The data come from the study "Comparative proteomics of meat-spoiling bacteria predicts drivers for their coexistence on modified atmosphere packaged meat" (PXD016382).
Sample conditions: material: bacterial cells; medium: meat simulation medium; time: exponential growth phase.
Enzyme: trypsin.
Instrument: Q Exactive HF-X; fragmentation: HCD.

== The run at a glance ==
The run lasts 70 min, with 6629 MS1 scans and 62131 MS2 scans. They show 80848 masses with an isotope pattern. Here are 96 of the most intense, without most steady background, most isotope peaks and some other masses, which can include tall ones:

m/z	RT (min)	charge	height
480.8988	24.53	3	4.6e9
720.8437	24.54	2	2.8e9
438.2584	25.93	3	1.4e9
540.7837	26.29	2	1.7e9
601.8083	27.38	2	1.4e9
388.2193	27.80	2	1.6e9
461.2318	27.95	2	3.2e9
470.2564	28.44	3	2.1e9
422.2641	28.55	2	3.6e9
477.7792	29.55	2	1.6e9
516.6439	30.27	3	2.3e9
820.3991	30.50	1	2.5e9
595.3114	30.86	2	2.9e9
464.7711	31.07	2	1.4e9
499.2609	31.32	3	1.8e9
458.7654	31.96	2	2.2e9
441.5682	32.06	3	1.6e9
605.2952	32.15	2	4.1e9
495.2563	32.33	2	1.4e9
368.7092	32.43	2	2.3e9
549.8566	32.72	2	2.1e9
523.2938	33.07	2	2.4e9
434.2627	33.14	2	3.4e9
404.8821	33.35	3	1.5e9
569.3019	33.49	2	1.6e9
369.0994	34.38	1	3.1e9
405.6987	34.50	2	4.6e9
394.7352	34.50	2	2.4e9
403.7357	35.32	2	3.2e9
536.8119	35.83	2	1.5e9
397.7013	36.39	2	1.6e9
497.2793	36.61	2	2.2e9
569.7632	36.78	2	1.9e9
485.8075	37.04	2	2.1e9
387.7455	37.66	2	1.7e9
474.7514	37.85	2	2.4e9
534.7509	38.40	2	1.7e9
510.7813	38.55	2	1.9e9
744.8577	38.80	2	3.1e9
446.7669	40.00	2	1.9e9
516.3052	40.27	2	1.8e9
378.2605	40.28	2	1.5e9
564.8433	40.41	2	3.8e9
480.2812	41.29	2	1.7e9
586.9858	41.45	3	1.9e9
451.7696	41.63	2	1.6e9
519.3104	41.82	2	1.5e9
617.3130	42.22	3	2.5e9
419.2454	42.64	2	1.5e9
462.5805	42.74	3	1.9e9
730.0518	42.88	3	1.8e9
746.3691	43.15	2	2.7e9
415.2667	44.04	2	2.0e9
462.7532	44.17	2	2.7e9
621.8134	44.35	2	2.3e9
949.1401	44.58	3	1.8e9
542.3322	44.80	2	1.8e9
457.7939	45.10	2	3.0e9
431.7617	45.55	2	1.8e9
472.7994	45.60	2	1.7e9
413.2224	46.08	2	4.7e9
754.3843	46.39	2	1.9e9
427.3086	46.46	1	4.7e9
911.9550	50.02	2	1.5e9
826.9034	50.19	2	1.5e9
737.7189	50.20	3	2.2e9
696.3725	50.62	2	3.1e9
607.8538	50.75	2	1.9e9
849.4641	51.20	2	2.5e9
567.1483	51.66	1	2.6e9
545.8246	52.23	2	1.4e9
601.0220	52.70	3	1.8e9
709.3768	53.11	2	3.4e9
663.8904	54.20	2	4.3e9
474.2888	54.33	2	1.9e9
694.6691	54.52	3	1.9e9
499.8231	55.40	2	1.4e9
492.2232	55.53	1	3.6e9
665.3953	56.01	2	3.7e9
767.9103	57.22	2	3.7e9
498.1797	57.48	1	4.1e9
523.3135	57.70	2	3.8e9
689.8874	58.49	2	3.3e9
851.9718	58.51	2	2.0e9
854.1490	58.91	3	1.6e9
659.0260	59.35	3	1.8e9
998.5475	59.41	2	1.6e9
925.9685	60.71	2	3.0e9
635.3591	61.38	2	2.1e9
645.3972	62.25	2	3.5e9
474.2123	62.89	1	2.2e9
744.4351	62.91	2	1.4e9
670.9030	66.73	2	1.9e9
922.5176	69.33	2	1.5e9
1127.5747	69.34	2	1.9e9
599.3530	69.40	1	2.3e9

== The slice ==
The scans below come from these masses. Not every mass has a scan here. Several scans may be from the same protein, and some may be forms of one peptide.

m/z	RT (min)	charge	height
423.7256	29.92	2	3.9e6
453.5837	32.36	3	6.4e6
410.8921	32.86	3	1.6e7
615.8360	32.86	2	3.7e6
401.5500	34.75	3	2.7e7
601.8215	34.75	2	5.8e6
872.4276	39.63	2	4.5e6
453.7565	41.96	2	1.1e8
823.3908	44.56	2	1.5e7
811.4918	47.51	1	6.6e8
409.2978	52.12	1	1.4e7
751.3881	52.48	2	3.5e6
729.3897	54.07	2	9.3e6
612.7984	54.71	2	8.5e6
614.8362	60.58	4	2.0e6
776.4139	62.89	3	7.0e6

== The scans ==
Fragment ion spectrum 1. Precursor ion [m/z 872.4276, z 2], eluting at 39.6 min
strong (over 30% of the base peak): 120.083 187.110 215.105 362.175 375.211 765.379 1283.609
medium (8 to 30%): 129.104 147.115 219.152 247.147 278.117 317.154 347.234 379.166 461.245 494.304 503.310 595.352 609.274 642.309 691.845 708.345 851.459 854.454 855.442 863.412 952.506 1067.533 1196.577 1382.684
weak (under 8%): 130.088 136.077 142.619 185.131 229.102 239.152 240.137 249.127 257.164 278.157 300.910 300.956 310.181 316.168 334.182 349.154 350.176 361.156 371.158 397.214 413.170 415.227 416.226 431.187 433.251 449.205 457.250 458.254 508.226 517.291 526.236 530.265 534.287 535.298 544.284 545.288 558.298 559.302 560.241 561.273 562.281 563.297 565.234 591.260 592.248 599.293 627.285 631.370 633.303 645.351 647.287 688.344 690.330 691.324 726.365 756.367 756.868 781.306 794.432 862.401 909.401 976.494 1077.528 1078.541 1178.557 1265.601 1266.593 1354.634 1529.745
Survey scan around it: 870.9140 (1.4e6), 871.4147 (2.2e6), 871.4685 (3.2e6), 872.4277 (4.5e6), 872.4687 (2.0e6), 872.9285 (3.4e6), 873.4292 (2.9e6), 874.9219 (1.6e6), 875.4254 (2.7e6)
Peak assignments: 147.12 (y(1) +K); 278.16 (y(2) +M); 375.21 (y(3) +P); 503.31 (y(4) +K); 631.37 (y(5) +Q); 794.43 (y(6) +Y); 851.46 (y(7) +G); 952.51 (y(8) +T); 1067.53 (y(9) +D); 1196.58 (y(10) +E); 1283.61 (y(11) +S); 642.31 (y(11)(2+)); 1382.68 (y(12) +V); 691.85 (y(12)(2+)); 1529.75 (y(13) +F); 765.38 (y(13)(2+)); 215.11 (b(2) +DV); 362.18 (b(3) +F); 461.25 (b(4) +V); 129.10 (y(1)-18); 130.09 (y(1)-17); 1178.56 (y(10)-18); 1265.60 (y(11)-18); 1266.59 (y(11)-17); 633.30 (y(11)-18(2+)); 756.37 (y(13)-18(2+)); 756.87 (y(13)-17(2+)); 530.27 (b(5)-18); 187.11 (a(2)); 334.18 (a(3)); 433.25 (a(4)); 219.15 (int(VF-28)); 229.10 (int(PM)); 247.15 (int(VF)); 257.16 (int(QK)); 349.15 (int(GYQ)); 120.08 (immonium F); 136.08 (immonium Y)
Best match: DVFVSEDTGYQKPMK (0.99)
Protein: YjjG family noncanonical pyrimidine nucleotidase (RAK27_01575, A0AAW9JPT9)

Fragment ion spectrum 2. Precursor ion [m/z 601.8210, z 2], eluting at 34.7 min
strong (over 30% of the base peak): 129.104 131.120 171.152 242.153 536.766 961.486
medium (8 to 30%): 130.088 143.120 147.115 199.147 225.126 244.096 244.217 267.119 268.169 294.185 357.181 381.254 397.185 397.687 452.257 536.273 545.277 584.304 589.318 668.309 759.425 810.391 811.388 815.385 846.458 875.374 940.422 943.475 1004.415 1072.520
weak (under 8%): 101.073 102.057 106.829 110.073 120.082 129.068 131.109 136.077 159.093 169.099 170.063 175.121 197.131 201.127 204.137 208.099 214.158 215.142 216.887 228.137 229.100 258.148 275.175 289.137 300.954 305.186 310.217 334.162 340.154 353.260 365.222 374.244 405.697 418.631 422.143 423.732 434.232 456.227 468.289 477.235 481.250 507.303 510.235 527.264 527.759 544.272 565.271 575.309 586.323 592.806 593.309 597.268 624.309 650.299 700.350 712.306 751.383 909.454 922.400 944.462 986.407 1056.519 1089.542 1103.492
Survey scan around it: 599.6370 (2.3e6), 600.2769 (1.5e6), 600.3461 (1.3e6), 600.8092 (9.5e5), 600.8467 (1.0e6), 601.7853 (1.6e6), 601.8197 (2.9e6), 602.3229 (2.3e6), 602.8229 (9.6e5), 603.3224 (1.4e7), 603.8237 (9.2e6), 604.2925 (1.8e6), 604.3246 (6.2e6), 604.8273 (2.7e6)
Peak assignments: 147.12 (y(1) +K); 294.19 (y(2) +F); 365.22 (y(3) +A); 452.26 (y(4) +S); 589.32 (y(5) +H); 759.43 (y(7) +GL); 846.46 (y(8) +S); 423.73 (y(8)(2+)); 961.49 (y(9) +D); 481.25 (y(9)(2+)); 1089.54 (y(10) +Q); 545.28 (y(10)(2+)); 242.15 (b(2) +LQ); 357.18 (b(3) +D); 751.38 (b(7)); 909.45 (b(9) +SA); 1056.52 (b(10) +F); 129.10 (y(1)-18); 130.09 (y(1)-17); 943.48 (y(9)-18); 944.46 (y(9)-17); 1072.52 (y(10)-17); 536.27 (y(10)-18(2+)); 536.77 (y(10)-17(2+)); 225.13 (b(2)-17); 340.15 (b(3)-17); 214.16 (a(2)); 593.31 (precursor-17(2+)); 244.10 (int(QD)); 258.15 (int(SGL)); 101.07 (immonium Q); 110.07 (immonium H); 120.08 (immonium F)
Best match: LQDSGLHSAFK (0.99)
Protein: YjjG family noncanonical pyrimidine nucleotidase (RAK27_01575, A0AAW9JPT9)

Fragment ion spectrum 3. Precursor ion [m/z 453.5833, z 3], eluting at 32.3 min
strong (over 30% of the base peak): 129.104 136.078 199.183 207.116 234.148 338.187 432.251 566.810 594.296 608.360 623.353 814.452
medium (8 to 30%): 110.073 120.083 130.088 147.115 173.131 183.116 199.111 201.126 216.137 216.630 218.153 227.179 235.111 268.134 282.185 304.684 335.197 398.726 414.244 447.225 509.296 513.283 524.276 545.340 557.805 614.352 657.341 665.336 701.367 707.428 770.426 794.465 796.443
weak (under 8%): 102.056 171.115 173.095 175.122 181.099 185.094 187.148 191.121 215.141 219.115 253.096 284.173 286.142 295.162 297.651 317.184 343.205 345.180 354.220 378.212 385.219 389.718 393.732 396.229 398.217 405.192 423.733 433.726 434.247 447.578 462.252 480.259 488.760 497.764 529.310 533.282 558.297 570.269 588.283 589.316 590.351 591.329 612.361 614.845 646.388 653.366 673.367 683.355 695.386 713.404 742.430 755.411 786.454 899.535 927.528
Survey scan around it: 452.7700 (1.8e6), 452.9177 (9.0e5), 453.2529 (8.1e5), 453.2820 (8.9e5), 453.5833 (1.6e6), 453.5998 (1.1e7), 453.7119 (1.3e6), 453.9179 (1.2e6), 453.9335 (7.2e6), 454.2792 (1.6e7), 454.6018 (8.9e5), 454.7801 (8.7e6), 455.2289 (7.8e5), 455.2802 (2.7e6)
Compared with scan 2, this peptide measures about 156.10 Da heavier. The peaks in common include scan 2's y(1), y(5) and y(8)(2+). Moved by the same mass: that scan's b(3) to 513.28 (b(4) here).
Peak assignments: 147.12 (y(1) +K); 183.12 (y(3)(2+) +AF); 589.32 (y(5) +HS); 295.16 (y(5)(2+)); 423.73 (y(8)(2+) +SGL); 513.28 (b(4)); 657.34 (b(6) +SG); 770.43 (b(7) +L); 497.76 (b(9)(2+) +HS); 533.28 (b(10)(2+) +A); 129.10 (y(1)-18); 130.09 (y(1)-17); 434.25 (y(4)-18); 191.12 (b(3)-17(2+)); 488.76 (b(9)-18(2+)); 524.28 (b(10)-18(2+)); 742.43 (a(7)); 447.58 (precursor-18(3+)); 110.07 (immonium H); 120.08 (immonium F)
Best match: RLQDSGLHSAFK (0.90)
Protein: YjjG family noncanonical pyrimidine nucleotidase (RAK27_01575, A0AAW9JPT9)
Looks chimeric with: LIDRNTTIPTSK, 3+, precursor 453.60. Ions: 227.18 (b(2)); 234.15 (y(2)); 335.20 (y(3)); 432.25 (y(4)); 545.34 (y(5)); 646.39 (y(6)); 713.40 (b(6)); 814.45 (b(7))

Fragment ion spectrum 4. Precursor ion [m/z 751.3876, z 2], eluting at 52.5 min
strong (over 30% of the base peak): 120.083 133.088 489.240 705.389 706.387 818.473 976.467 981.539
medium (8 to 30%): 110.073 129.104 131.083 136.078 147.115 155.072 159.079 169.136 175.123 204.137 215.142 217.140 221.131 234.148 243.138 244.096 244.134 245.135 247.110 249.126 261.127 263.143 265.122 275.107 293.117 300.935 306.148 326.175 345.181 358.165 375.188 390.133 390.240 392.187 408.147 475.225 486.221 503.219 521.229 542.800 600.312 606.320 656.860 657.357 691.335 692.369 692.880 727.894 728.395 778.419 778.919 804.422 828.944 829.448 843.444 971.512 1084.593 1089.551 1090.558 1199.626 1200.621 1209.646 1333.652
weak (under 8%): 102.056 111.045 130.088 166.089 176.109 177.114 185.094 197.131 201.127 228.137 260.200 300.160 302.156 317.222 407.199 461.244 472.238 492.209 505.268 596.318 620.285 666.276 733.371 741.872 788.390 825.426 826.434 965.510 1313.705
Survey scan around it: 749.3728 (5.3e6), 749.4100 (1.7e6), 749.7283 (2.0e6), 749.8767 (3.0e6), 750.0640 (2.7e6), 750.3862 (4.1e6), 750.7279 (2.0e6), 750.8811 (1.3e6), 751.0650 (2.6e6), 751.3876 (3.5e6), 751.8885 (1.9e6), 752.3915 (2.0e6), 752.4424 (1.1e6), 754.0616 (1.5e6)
Peak assignments: 147.12 (y(1) +K); 234.15 (y(2) +S); 390.24 (y(4) +GV); 505.27 (y(5) +N(+0.98)); 606.32 (y(6) +T); 705.39 (y(7) +V); 818.47 (y(8) +I); 981.54 (y(9) +Y); 1209.65 (y(11) +DL); 293.12 (b(2) +EY); 408.15 (b(3) +D); 521.23 (b(4) +L); 129.10 (y(1)-18); 130.09 (y(1)-17); 596.32 (y(11)-18(2+)); 275.11 (b(2)-18); 390.13 (b(3)-18); 503.22 (b(4)-18); 102.06 (a(1)); 265.12 (a(2)); 244.13 (int(GVS)); 392.19 (int(YDL)); 136.08 (immonium Y)
Best match: EYDLYIVTN(+0.98)GVSK (0.99)
Protein: YjjG family noncanonical pyrimidine nucleotidase (RAK27_01575, A0AAW9JPT9)

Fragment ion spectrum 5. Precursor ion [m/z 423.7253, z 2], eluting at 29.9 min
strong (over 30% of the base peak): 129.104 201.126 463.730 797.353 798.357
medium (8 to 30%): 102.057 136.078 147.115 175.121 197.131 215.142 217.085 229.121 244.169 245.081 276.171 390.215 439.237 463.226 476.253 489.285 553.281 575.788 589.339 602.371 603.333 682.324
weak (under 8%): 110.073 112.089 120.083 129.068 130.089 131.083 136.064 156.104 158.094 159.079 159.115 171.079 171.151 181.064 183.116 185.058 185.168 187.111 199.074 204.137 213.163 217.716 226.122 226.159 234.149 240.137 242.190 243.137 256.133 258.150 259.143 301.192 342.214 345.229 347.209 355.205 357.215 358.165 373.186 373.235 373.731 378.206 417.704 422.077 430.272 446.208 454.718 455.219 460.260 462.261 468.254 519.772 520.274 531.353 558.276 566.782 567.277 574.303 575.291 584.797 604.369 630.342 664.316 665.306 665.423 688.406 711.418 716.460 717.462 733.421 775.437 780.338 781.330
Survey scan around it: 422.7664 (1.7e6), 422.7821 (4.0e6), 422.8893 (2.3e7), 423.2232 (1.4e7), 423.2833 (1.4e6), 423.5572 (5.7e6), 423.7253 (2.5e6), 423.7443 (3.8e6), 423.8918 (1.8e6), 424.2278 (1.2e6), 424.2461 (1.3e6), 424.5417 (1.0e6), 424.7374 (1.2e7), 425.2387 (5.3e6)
Peak assignments: 175.12 (y(1) +R); 276.17 (y(2) +T); 390.22 (y(3) +N); 489.29 (y(4) +V); 602.37 (y(5) +L); 245.08 (b(2) +DE); 358.17 (b(3) +L); 158.09 (y(1)-17); 259.14 (y(2)-17); 373.19 (y(3)-17); 217.09 (a(2)); 102.06 (immonium E); 112.09 (immonium R-17)
Best match: DELVNTR (0.98)
Protein: YjjG family noncanonical pyrimidine nucleotidase (RAK27_01575, A0AAW9JPT9)
Looks chimeric with: VEIKDENYTR, 3+, precursor 422.89. Ions: 229.12 (b(2)); 439.24 (y(3)); 553.28 (y(4)); 682.32 (y(5)); 797.35 (y(6))

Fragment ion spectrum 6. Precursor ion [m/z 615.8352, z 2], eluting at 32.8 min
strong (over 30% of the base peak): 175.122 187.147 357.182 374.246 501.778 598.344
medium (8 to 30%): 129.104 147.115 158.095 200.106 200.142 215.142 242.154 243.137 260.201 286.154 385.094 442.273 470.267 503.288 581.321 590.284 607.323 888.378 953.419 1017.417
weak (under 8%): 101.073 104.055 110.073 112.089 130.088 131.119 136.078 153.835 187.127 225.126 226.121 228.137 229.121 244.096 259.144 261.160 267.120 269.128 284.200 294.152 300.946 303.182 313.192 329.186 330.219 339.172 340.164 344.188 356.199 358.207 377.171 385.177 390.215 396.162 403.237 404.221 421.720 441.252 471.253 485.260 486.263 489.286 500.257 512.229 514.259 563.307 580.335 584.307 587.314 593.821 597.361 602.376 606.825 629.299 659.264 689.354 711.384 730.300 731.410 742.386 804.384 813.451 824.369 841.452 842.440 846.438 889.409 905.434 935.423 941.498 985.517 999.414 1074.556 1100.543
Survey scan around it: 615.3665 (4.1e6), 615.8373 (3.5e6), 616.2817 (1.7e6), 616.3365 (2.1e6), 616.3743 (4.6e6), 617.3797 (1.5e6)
Against scan 5, this peptide measures about 384.22 Da heavier. Recurring here: scan 5's y(1), y(3), y(4) and y(5). Shifted by that mass: scan 5's b(2) to 629.30 (b(5) here), b(3) to 742.39 (b(6) here).
Peak assignments: 175.12 (y(1) +R); 390.22 (y(3) +NT); 489.29 (y(4) +V); 602.38 (y(5) +L); 731.41 (y(6) +E); 846.44 (y(7) +D); 501.78 (y(8)(2+) +R); 229.12 (b(2) +LD); 500.26 (b(4) +RD); 629.30 (b(5) +E); 742.39 (b(6) +L); 841.45 (b(7) +V); 158.10 (y(1)-17); 259.14 (y(2)-17); 985.52 (y(8)-17); 1100.54 (y(9)-17); 606.83 (precursor-18(2+)); 607.32 (precursor-17(2+)); 112.09 (immonium R-17)
Best match: LDRDELVNTR (0.99)
Protein: YjjG family noncanonical pyrimidine nucleotidase (RAK27_01575, A0AAW9JPT9)
Looks chimeric with: TIEGTAM(+15.99)SMM(+15.99)K, 2+, precursor 616.28. Ions: 147.12 (y(1)); 215.14 (b(2)); 294.15 (y(2)); 344.19 (b(3)); 512.23 (y(4)); 659.26 (y(5)); 730.30 (y(6)); 888.38 (y(8)); 1017.42 (y(9))

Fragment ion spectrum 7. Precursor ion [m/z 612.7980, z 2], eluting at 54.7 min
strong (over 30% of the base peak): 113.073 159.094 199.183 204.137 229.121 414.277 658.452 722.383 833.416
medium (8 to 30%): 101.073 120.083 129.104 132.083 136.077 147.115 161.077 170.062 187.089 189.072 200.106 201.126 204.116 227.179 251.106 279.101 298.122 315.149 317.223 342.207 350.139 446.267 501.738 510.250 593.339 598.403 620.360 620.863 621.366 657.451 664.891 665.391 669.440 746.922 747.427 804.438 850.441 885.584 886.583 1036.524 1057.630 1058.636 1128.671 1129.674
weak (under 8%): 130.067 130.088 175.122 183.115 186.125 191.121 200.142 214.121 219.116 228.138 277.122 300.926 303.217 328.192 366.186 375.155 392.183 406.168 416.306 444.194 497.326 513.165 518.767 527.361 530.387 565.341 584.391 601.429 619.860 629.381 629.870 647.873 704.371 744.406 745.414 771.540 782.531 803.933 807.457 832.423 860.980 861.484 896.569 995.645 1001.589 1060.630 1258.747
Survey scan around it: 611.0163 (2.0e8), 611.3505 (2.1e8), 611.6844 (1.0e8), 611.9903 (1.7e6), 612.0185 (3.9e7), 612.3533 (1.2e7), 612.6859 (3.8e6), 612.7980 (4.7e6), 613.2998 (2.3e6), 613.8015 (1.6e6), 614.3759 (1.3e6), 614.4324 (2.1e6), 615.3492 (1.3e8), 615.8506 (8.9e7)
Peak assignments: 147.12 (y(1) +K); 204.14 (y(2) +G); 317.22 (y(3) +L); 446.27 (y(4) +E); 593.34 (y(5) +F); 722.38 (y(6) +E); 850.44 (y(7) +Q); 1036.52 (y(8) +W); 518.77 (y(8)(2+)); 189.07 (b(2) +GM); 375.16 (b(3) +W); 129.10 (y(1)-18); 130.09 (y(1)-17); 186.13 (y(2)-18); 704.37 (y(6)-18); 833.42 (y(7)-17); 510.25 (y(8)-17(2+)); 161.08 (a(2)); 406.17 (int(EFE)); 444.19 (int(WQE)); 101.07 (immonium Q); 120.08 (immonium F); 159.09 (immonium W)
Best match: GMWQEFELGK (0.99)
Protein: YjjG family noncanonical pyrimidine nucleotidase (RAK27_01575, A0AAW9JPT9)

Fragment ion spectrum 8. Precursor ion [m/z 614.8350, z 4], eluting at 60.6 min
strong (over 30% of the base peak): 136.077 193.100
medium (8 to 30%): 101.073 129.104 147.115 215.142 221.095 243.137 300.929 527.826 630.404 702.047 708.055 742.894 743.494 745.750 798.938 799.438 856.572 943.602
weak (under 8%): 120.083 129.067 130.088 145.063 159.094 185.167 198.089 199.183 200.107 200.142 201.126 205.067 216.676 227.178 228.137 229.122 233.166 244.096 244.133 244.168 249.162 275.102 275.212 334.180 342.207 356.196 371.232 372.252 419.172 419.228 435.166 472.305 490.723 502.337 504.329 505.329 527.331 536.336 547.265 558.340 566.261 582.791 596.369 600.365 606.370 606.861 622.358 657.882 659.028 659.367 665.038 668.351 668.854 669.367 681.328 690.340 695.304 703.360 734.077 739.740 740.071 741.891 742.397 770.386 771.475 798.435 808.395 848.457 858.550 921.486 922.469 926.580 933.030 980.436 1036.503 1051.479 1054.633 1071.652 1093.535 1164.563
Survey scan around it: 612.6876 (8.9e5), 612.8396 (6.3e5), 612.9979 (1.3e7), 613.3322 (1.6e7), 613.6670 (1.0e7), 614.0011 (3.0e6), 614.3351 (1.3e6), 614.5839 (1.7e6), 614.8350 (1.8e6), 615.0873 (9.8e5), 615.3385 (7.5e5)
Peak assignments: 147.12 (y(1) +K); 275.21 (y(2) +K); 502.34 (y(4) +NL); 630.40 (y(5) +Q); 743.49 (y(6) +I); 372.25 (y(6)(2+)); 856.57 (y(7) +L); 943.60 (y(8) +S); 472.31 (y(8)(2+)); 1071.65 (y(9) +Q); 536.34 (y(9)(2+)); 600.37 (y(11)(2+) +GA); 657.88 (y(12)(2+) +D); 665.04 (y(18)(3+)); 708.06 (y(19)(3+) +E); 745.75 (y(20)(3+) +L); 221.10 (b(2) +GY); 334.18 (b(3) +L); 129.10 (y(1)-18); 130.09 (y(1)-17); 926.58 (y(8)-17); 1054.63 (y(9)-17); 527.33 (y(9)-18(2+)); 527.83 (y(9)-17(2+)); 193.10 (a(2)); 129.07 (int(GA)); 199.18 (int(LI-28)); 200.11 (int(AQ)); 200.14 (int(NL-28)); 201.13 (int(SL)); 215.14 (int(LE-28)); 227.18 (int(LI)); 228.14 (int(NL)); 229.12 (int(ID)); 243.14 (int(LE)); 244.10 (int(DGA)); 342.21 (int(LID)); 356.20 (int(IQN)); 101.07 (immonium Q); 136.08 (immonium Y)
Best match: GYLEEGHELIDGAQSLIQNLKK with an M+1 precursor (0.99)
Protein: YjjG family noncanonical pyrimidine nucleotidase (RAK27_01575, A0AAW9JPT9)

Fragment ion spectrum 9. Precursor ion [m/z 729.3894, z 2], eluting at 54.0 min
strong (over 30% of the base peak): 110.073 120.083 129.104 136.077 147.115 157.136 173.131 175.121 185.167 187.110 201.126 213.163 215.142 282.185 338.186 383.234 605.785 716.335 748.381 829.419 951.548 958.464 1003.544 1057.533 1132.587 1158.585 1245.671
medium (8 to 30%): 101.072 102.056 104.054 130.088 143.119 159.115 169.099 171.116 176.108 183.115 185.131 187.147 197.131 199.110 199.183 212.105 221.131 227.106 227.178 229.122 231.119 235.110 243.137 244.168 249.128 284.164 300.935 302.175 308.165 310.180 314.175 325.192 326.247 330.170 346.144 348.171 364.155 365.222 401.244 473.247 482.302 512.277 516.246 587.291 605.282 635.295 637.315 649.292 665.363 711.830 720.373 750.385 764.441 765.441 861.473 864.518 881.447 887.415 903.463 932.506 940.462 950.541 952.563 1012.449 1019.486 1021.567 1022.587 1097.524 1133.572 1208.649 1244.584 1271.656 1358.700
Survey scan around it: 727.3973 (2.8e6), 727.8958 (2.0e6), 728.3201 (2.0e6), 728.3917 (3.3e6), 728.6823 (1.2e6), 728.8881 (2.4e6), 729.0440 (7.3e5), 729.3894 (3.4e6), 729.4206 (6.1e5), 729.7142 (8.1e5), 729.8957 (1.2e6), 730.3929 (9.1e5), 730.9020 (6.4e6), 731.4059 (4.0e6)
Peak assignments: 147.12 (y(1) +K); 310.18 (y(2) +Y); 473.25 (y(3) +Y); 587.29 (y(4) +N); 716.34 (y(5) +E); 829.42 (y(6) +I); 958.46 (y(7) +E); 1057.53 (y(8) +V); 1158.59 (y(9) +T); 1271.66 (y(10) +L); 1358.70 (y(11) +S); 187.11 (b(2) +VS); 401.24 (b(4) +LT); 129.10 (y(1)-18); 130.09 (y(1)-17); 940.46 (y(7)-18); 169.10 (b(2)-18); 282.19 (b(3)-18); 383.23 (b(4)-18); 482.30 (b(5)-18); 159.12 (a(2)); 284.16 (int(SLT-18)); 302.18 (int(SLT)); 330.17 (int(TVE)); 102.06 (immonium E); 136.08 (immonium Y)
Best match: VSLTVEIENYYK (0.99)
Protein: YjjG family noncanonical pyrimidine nucleotidase (RAK27_01575, A0AAW9JPT9)

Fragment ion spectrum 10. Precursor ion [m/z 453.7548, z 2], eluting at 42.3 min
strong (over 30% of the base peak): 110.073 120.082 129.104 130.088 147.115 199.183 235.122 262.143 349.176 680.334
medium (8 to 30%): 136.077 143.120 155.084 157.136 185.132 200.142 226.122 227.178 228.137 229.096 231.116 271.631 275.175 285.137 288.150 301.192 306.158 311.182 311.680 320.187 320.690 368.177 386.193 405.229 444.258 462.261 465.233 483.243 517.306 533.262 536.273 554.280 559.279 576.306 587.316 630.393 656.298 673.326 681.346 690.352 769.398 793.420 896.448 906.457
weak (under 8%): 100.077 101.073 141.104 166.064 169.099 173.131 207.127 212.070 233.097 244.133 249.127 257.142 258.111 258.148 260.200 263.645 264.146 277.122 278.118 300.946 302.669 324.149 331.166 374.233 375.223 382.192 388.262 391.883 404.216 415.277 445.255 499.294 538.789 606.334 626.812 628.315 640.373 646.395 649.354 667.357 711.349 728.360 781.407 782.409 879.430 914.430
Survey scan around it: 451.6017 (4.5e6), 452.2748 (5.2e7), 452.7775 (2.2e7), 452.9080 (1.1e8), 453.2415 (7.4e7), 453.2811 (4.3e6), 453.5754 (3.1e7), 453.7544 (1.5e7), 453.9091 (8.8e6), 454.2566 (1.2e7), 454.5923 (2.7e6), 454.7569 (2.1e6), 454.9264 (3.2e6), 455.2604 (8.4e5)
Peak assignments: 147.12 (y(1) +K); 275.18 (y(2) +Q); 404.22 (y(3) +E); 533.26 (y(4) +E); 680.33 (y(5) +F); 793.42 (y(6) +L); 227.18 (b(2) +LL); 129.10 (y(1)-18); 130.09 (y(1)-17); 258.15 (y(2)-17); 199.18 (a(2)); 101.07 (immonium Q); 120.08 (immonium F)
Best match: LLFEEQK (0.95)
Protein: YjjG family noncanonical pyrimidine nucleotidase (RAK27_01575, A0AAW9JPT9)
Looks chimeric with: APHFTLNNLSDK, 3+, precursor 452.91. Ions: 169.10 (b(2)); 262.14 (y(2)); 306.16 (b(3)); 349.18 (y(3)); 462.26 (y(4)); 554.28 (b(5)); 576.31 (y(5)); 690.35 (y(6)); 781.41 (b(7))

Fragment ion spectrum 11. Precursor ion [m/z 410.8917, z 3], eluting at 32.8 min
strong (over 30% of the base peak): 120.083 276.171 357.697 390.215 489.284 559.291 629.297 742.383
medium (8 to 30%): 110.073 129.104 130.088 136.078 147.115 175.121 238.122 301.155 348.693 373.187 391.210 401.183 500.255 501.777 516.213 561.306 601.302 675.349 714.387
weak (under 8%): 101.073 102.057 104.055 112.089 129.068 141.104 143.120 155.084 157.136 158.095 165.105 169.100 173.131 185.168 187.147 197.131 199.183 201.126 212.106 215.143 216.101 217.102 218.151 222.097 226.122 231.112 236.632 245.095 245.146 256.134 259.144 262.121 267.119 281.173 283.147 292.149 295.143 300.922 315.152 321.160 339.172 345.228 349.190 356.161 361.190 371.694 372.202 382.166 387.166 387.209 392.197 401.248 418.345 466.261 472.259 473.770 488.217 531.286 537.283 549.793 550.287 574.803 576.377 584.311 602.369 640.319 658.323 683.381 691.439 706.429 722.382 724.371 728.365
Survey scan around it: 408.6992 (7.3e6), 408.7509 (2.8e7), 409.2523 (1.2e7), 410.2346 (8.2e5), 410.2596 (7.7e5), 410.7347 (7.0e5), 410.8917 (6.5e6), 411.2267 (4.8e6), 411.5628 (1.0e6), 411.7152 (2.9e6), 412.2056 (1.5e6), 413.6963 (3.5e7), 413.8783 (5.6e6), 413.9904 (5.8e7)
Same neutral mass as scan 6, at another charge and at about the same time. The peaks in common include scan 6's b(4), b(5), b(6), y(1), y(3), y(4), y(5) and y(8)(2+).
Peak assignments: 175.12 (y(1) +R); 276.17 (y(2) +T); 390.22 (y(3) +N); 489.28 (y(4) +V); 245.15 (y(4)(2+)); 602.37 (y(5) +L); 501.78 (y(8)(2+) +RDE); 559.29 (y(9)(2+) +D); 500.26 (b(4)); 629.30 (b(5) +E); 315.15 (b(5)(2+)); 742.38 (b(6) +L); 371.69 (b(6)(2+)); 158.10 (y(1)-17); 259.14 (y(2)-17); 372.20 (y(3)-18); 373.19 (y(3)-17); 472.26 (y(4)-17); 236.63 (y(4)-17(2+)); 714.39 (y(6)-17); 357.70 (y(6)-17(2+)); 550.29 (y(9)-18(2+)); 724.37 (b(6)-18); 201.13 (a(2)); 601.30 (a(5)); 216.10 (int(NT)); 387.17 (int(DRD)); 401.18 (int(RDE)); 516.21 (int(DRDE)); 102.06 (immonium E); 112.09 (immonium R-17)
Best match: LDRDELVNTR (0.99)
Protein: YjjG family noncanonical pyrimidine nucleotidase (RAK27_01575, A0AAW9JPT9)

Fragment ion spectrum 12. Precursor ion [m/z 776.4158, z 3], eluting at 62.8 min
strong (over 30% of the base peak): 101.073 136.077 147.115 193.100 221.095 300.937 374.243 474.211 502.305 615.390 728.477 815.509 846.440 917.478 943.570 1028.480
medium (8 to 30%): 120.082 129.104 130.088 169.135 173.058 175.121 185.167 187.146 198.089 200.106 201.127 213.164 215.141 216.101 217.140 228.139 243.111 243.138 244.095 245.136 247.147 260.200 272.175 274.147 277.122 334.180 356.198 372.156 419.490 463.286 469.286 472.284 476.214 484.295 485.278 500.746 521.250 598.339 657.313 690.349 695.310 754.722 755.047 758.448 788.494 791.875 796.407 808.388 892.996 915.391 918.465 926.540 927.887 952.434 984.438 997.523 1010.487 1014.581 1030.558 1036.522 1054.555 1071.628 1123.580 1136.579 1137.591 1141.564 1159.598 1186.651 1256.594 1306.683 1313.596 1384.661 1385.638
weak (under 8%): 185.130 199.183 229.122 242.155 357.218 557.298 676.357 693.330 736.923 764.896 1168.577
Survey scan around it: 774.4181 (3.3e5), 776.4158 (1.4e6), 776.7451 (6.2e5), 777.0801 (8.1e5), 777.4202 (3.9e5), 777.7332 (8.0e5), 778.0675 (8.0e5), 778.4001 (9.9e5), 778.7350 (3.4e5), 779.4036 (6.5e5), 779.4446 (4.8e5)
Peak assignments: 147.12 (y(1) +K); 260.20 (y(2) +L); 374.24 (y(3) +N); 502.31 (y(4) +Q); 615.39 (y(5) +I); 728.48 (y(6) +L); 815.51 (y(7) +S); 943.57 (y(8) +Q); 472.28 (y(8)(2+)); 1071.63 (y(10) +GA); 1186.65 (y(11) +D); 997.52 (y(18)(2+)); 221.10 (b(2) +GY); 334.18 (b(3) +L); 915.39 (b(8)); 1028.48 (b(9) +L); 1141.56 (b(10) +I); 1256.59 (b(11) +D); 657.31 (b(12)(2+) +G); 1384.66 (b(13) +A); 129.10 (y(1)-18); 130.09 (y(1)-17); 357.22 (y(3)-17); 484.30 (y(4)-18); 485.28 (y(4)-17); 926.54 (y(8)-17); 463.29 (y(8)-18(2+)); 791.88 (b(15)-17(2+)); 193.10 (a(2)); 173.06 (int(DG)); 198.09 (int(QS-18)); 200.11 (int(AQ)); 201.13 (int(SL)); 215.14 (int(LE-28)); 216.10 (int(QS)); 228.14 (int(NL)); 229.12 (int(ID)); 242.16 (int(IQ)); 243.11 (int(QN)); 243.14 (int(LE)); 244.10 (int(DGA)); 356.20 (int(IQN)); 372.16 (int(DGAQ)); 469.29 (int(LIQN)); 101.07 (immonium Q); 136.08 (immonium Y)
Best match: GYLEEGHELIDGAQSLIQNLK (0.99)
Protein: YjjG family noncanonical pyrimidine nucleotidase (RAK27_01575, A0AAW9JPT9)

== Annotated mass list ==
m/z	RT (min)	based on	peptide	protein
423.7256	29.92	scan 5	DELVNTR	YjjG family noncanonical pyrimidine nucleotidase (A0AAW9JPT9)
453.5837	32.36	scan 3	RLQDSGLHSAFK	YjjG family noncanonical pyrimidine nucleotidase (A0AAW9JPT9)
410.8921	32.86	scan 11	LDRDELVNTR	YjjG family noncanonical pyrimidine nucleotidase (A0AAW9JPT9)
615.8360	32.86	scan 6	LDRDELVNTR	YjjG family noncanonical pyrimidine nucleotidase (A0AAW9JPT9)
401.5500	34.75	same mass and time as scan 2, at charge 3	LQDSGLHSAFK	YjjG family noncanonical pyrimidine nucleotidase (A0AAW9JPT9)
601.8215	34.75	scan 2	LQDSGLHSAFK	YjjG family noncanonical pyrimidine nucleotidase (A0AAW9JPT9)
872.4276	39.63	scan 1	DVFVSEDTGYQKPMK	YjjG family noncanonical pyrimidine nucleotidase (A0AAW9JPT9)
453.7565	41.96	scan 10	LLFEEQK	YjjG family noncanonical pyrimidine nucleotidase (A0AAW9JPT9)
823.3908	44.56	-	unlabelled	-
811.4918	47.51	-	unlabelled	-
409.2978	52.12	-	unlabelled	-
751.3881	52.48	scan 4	EYDLYIVTN(+0.98)GVSK	YjjG family noncanonical pyrimidine nucleotidase (A0AAW9JPT9)
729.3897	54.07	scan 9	VSLTVEIENYYK	YjjG family noncanonical pyrimidine nucleotidase (A0AAW9JPT9)
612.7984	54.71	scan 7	GMWQEFELGK	YjjG family noncanonical pyrimidine nucleotidase (A0AAW9JPT9)
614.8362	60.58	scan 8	GYLEEGHELIDGAQSLIQNLKK with an M+1 precursor	YjjG family noncanonical pyrimidine nucleotidase (A0AAW9JPT9)
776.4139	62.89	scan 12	GYLEEGHELIDGAQSLIQNLK	YjjG family noncanonical pyrimidine nucleotidase (A0AAW9JPT9)

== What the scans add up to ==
- Scans 1, 2, 3, 4, 5, 6, 7, 8, 9, 10, 11 and 12: 11 peptides of YjjG family noncanonical pyrimidine nucleotidase (RAK27_01575, A0AAW9JPT9). These scans cover residues 28-46, 51-70, 93-127 and 132-158 of its 228 residues.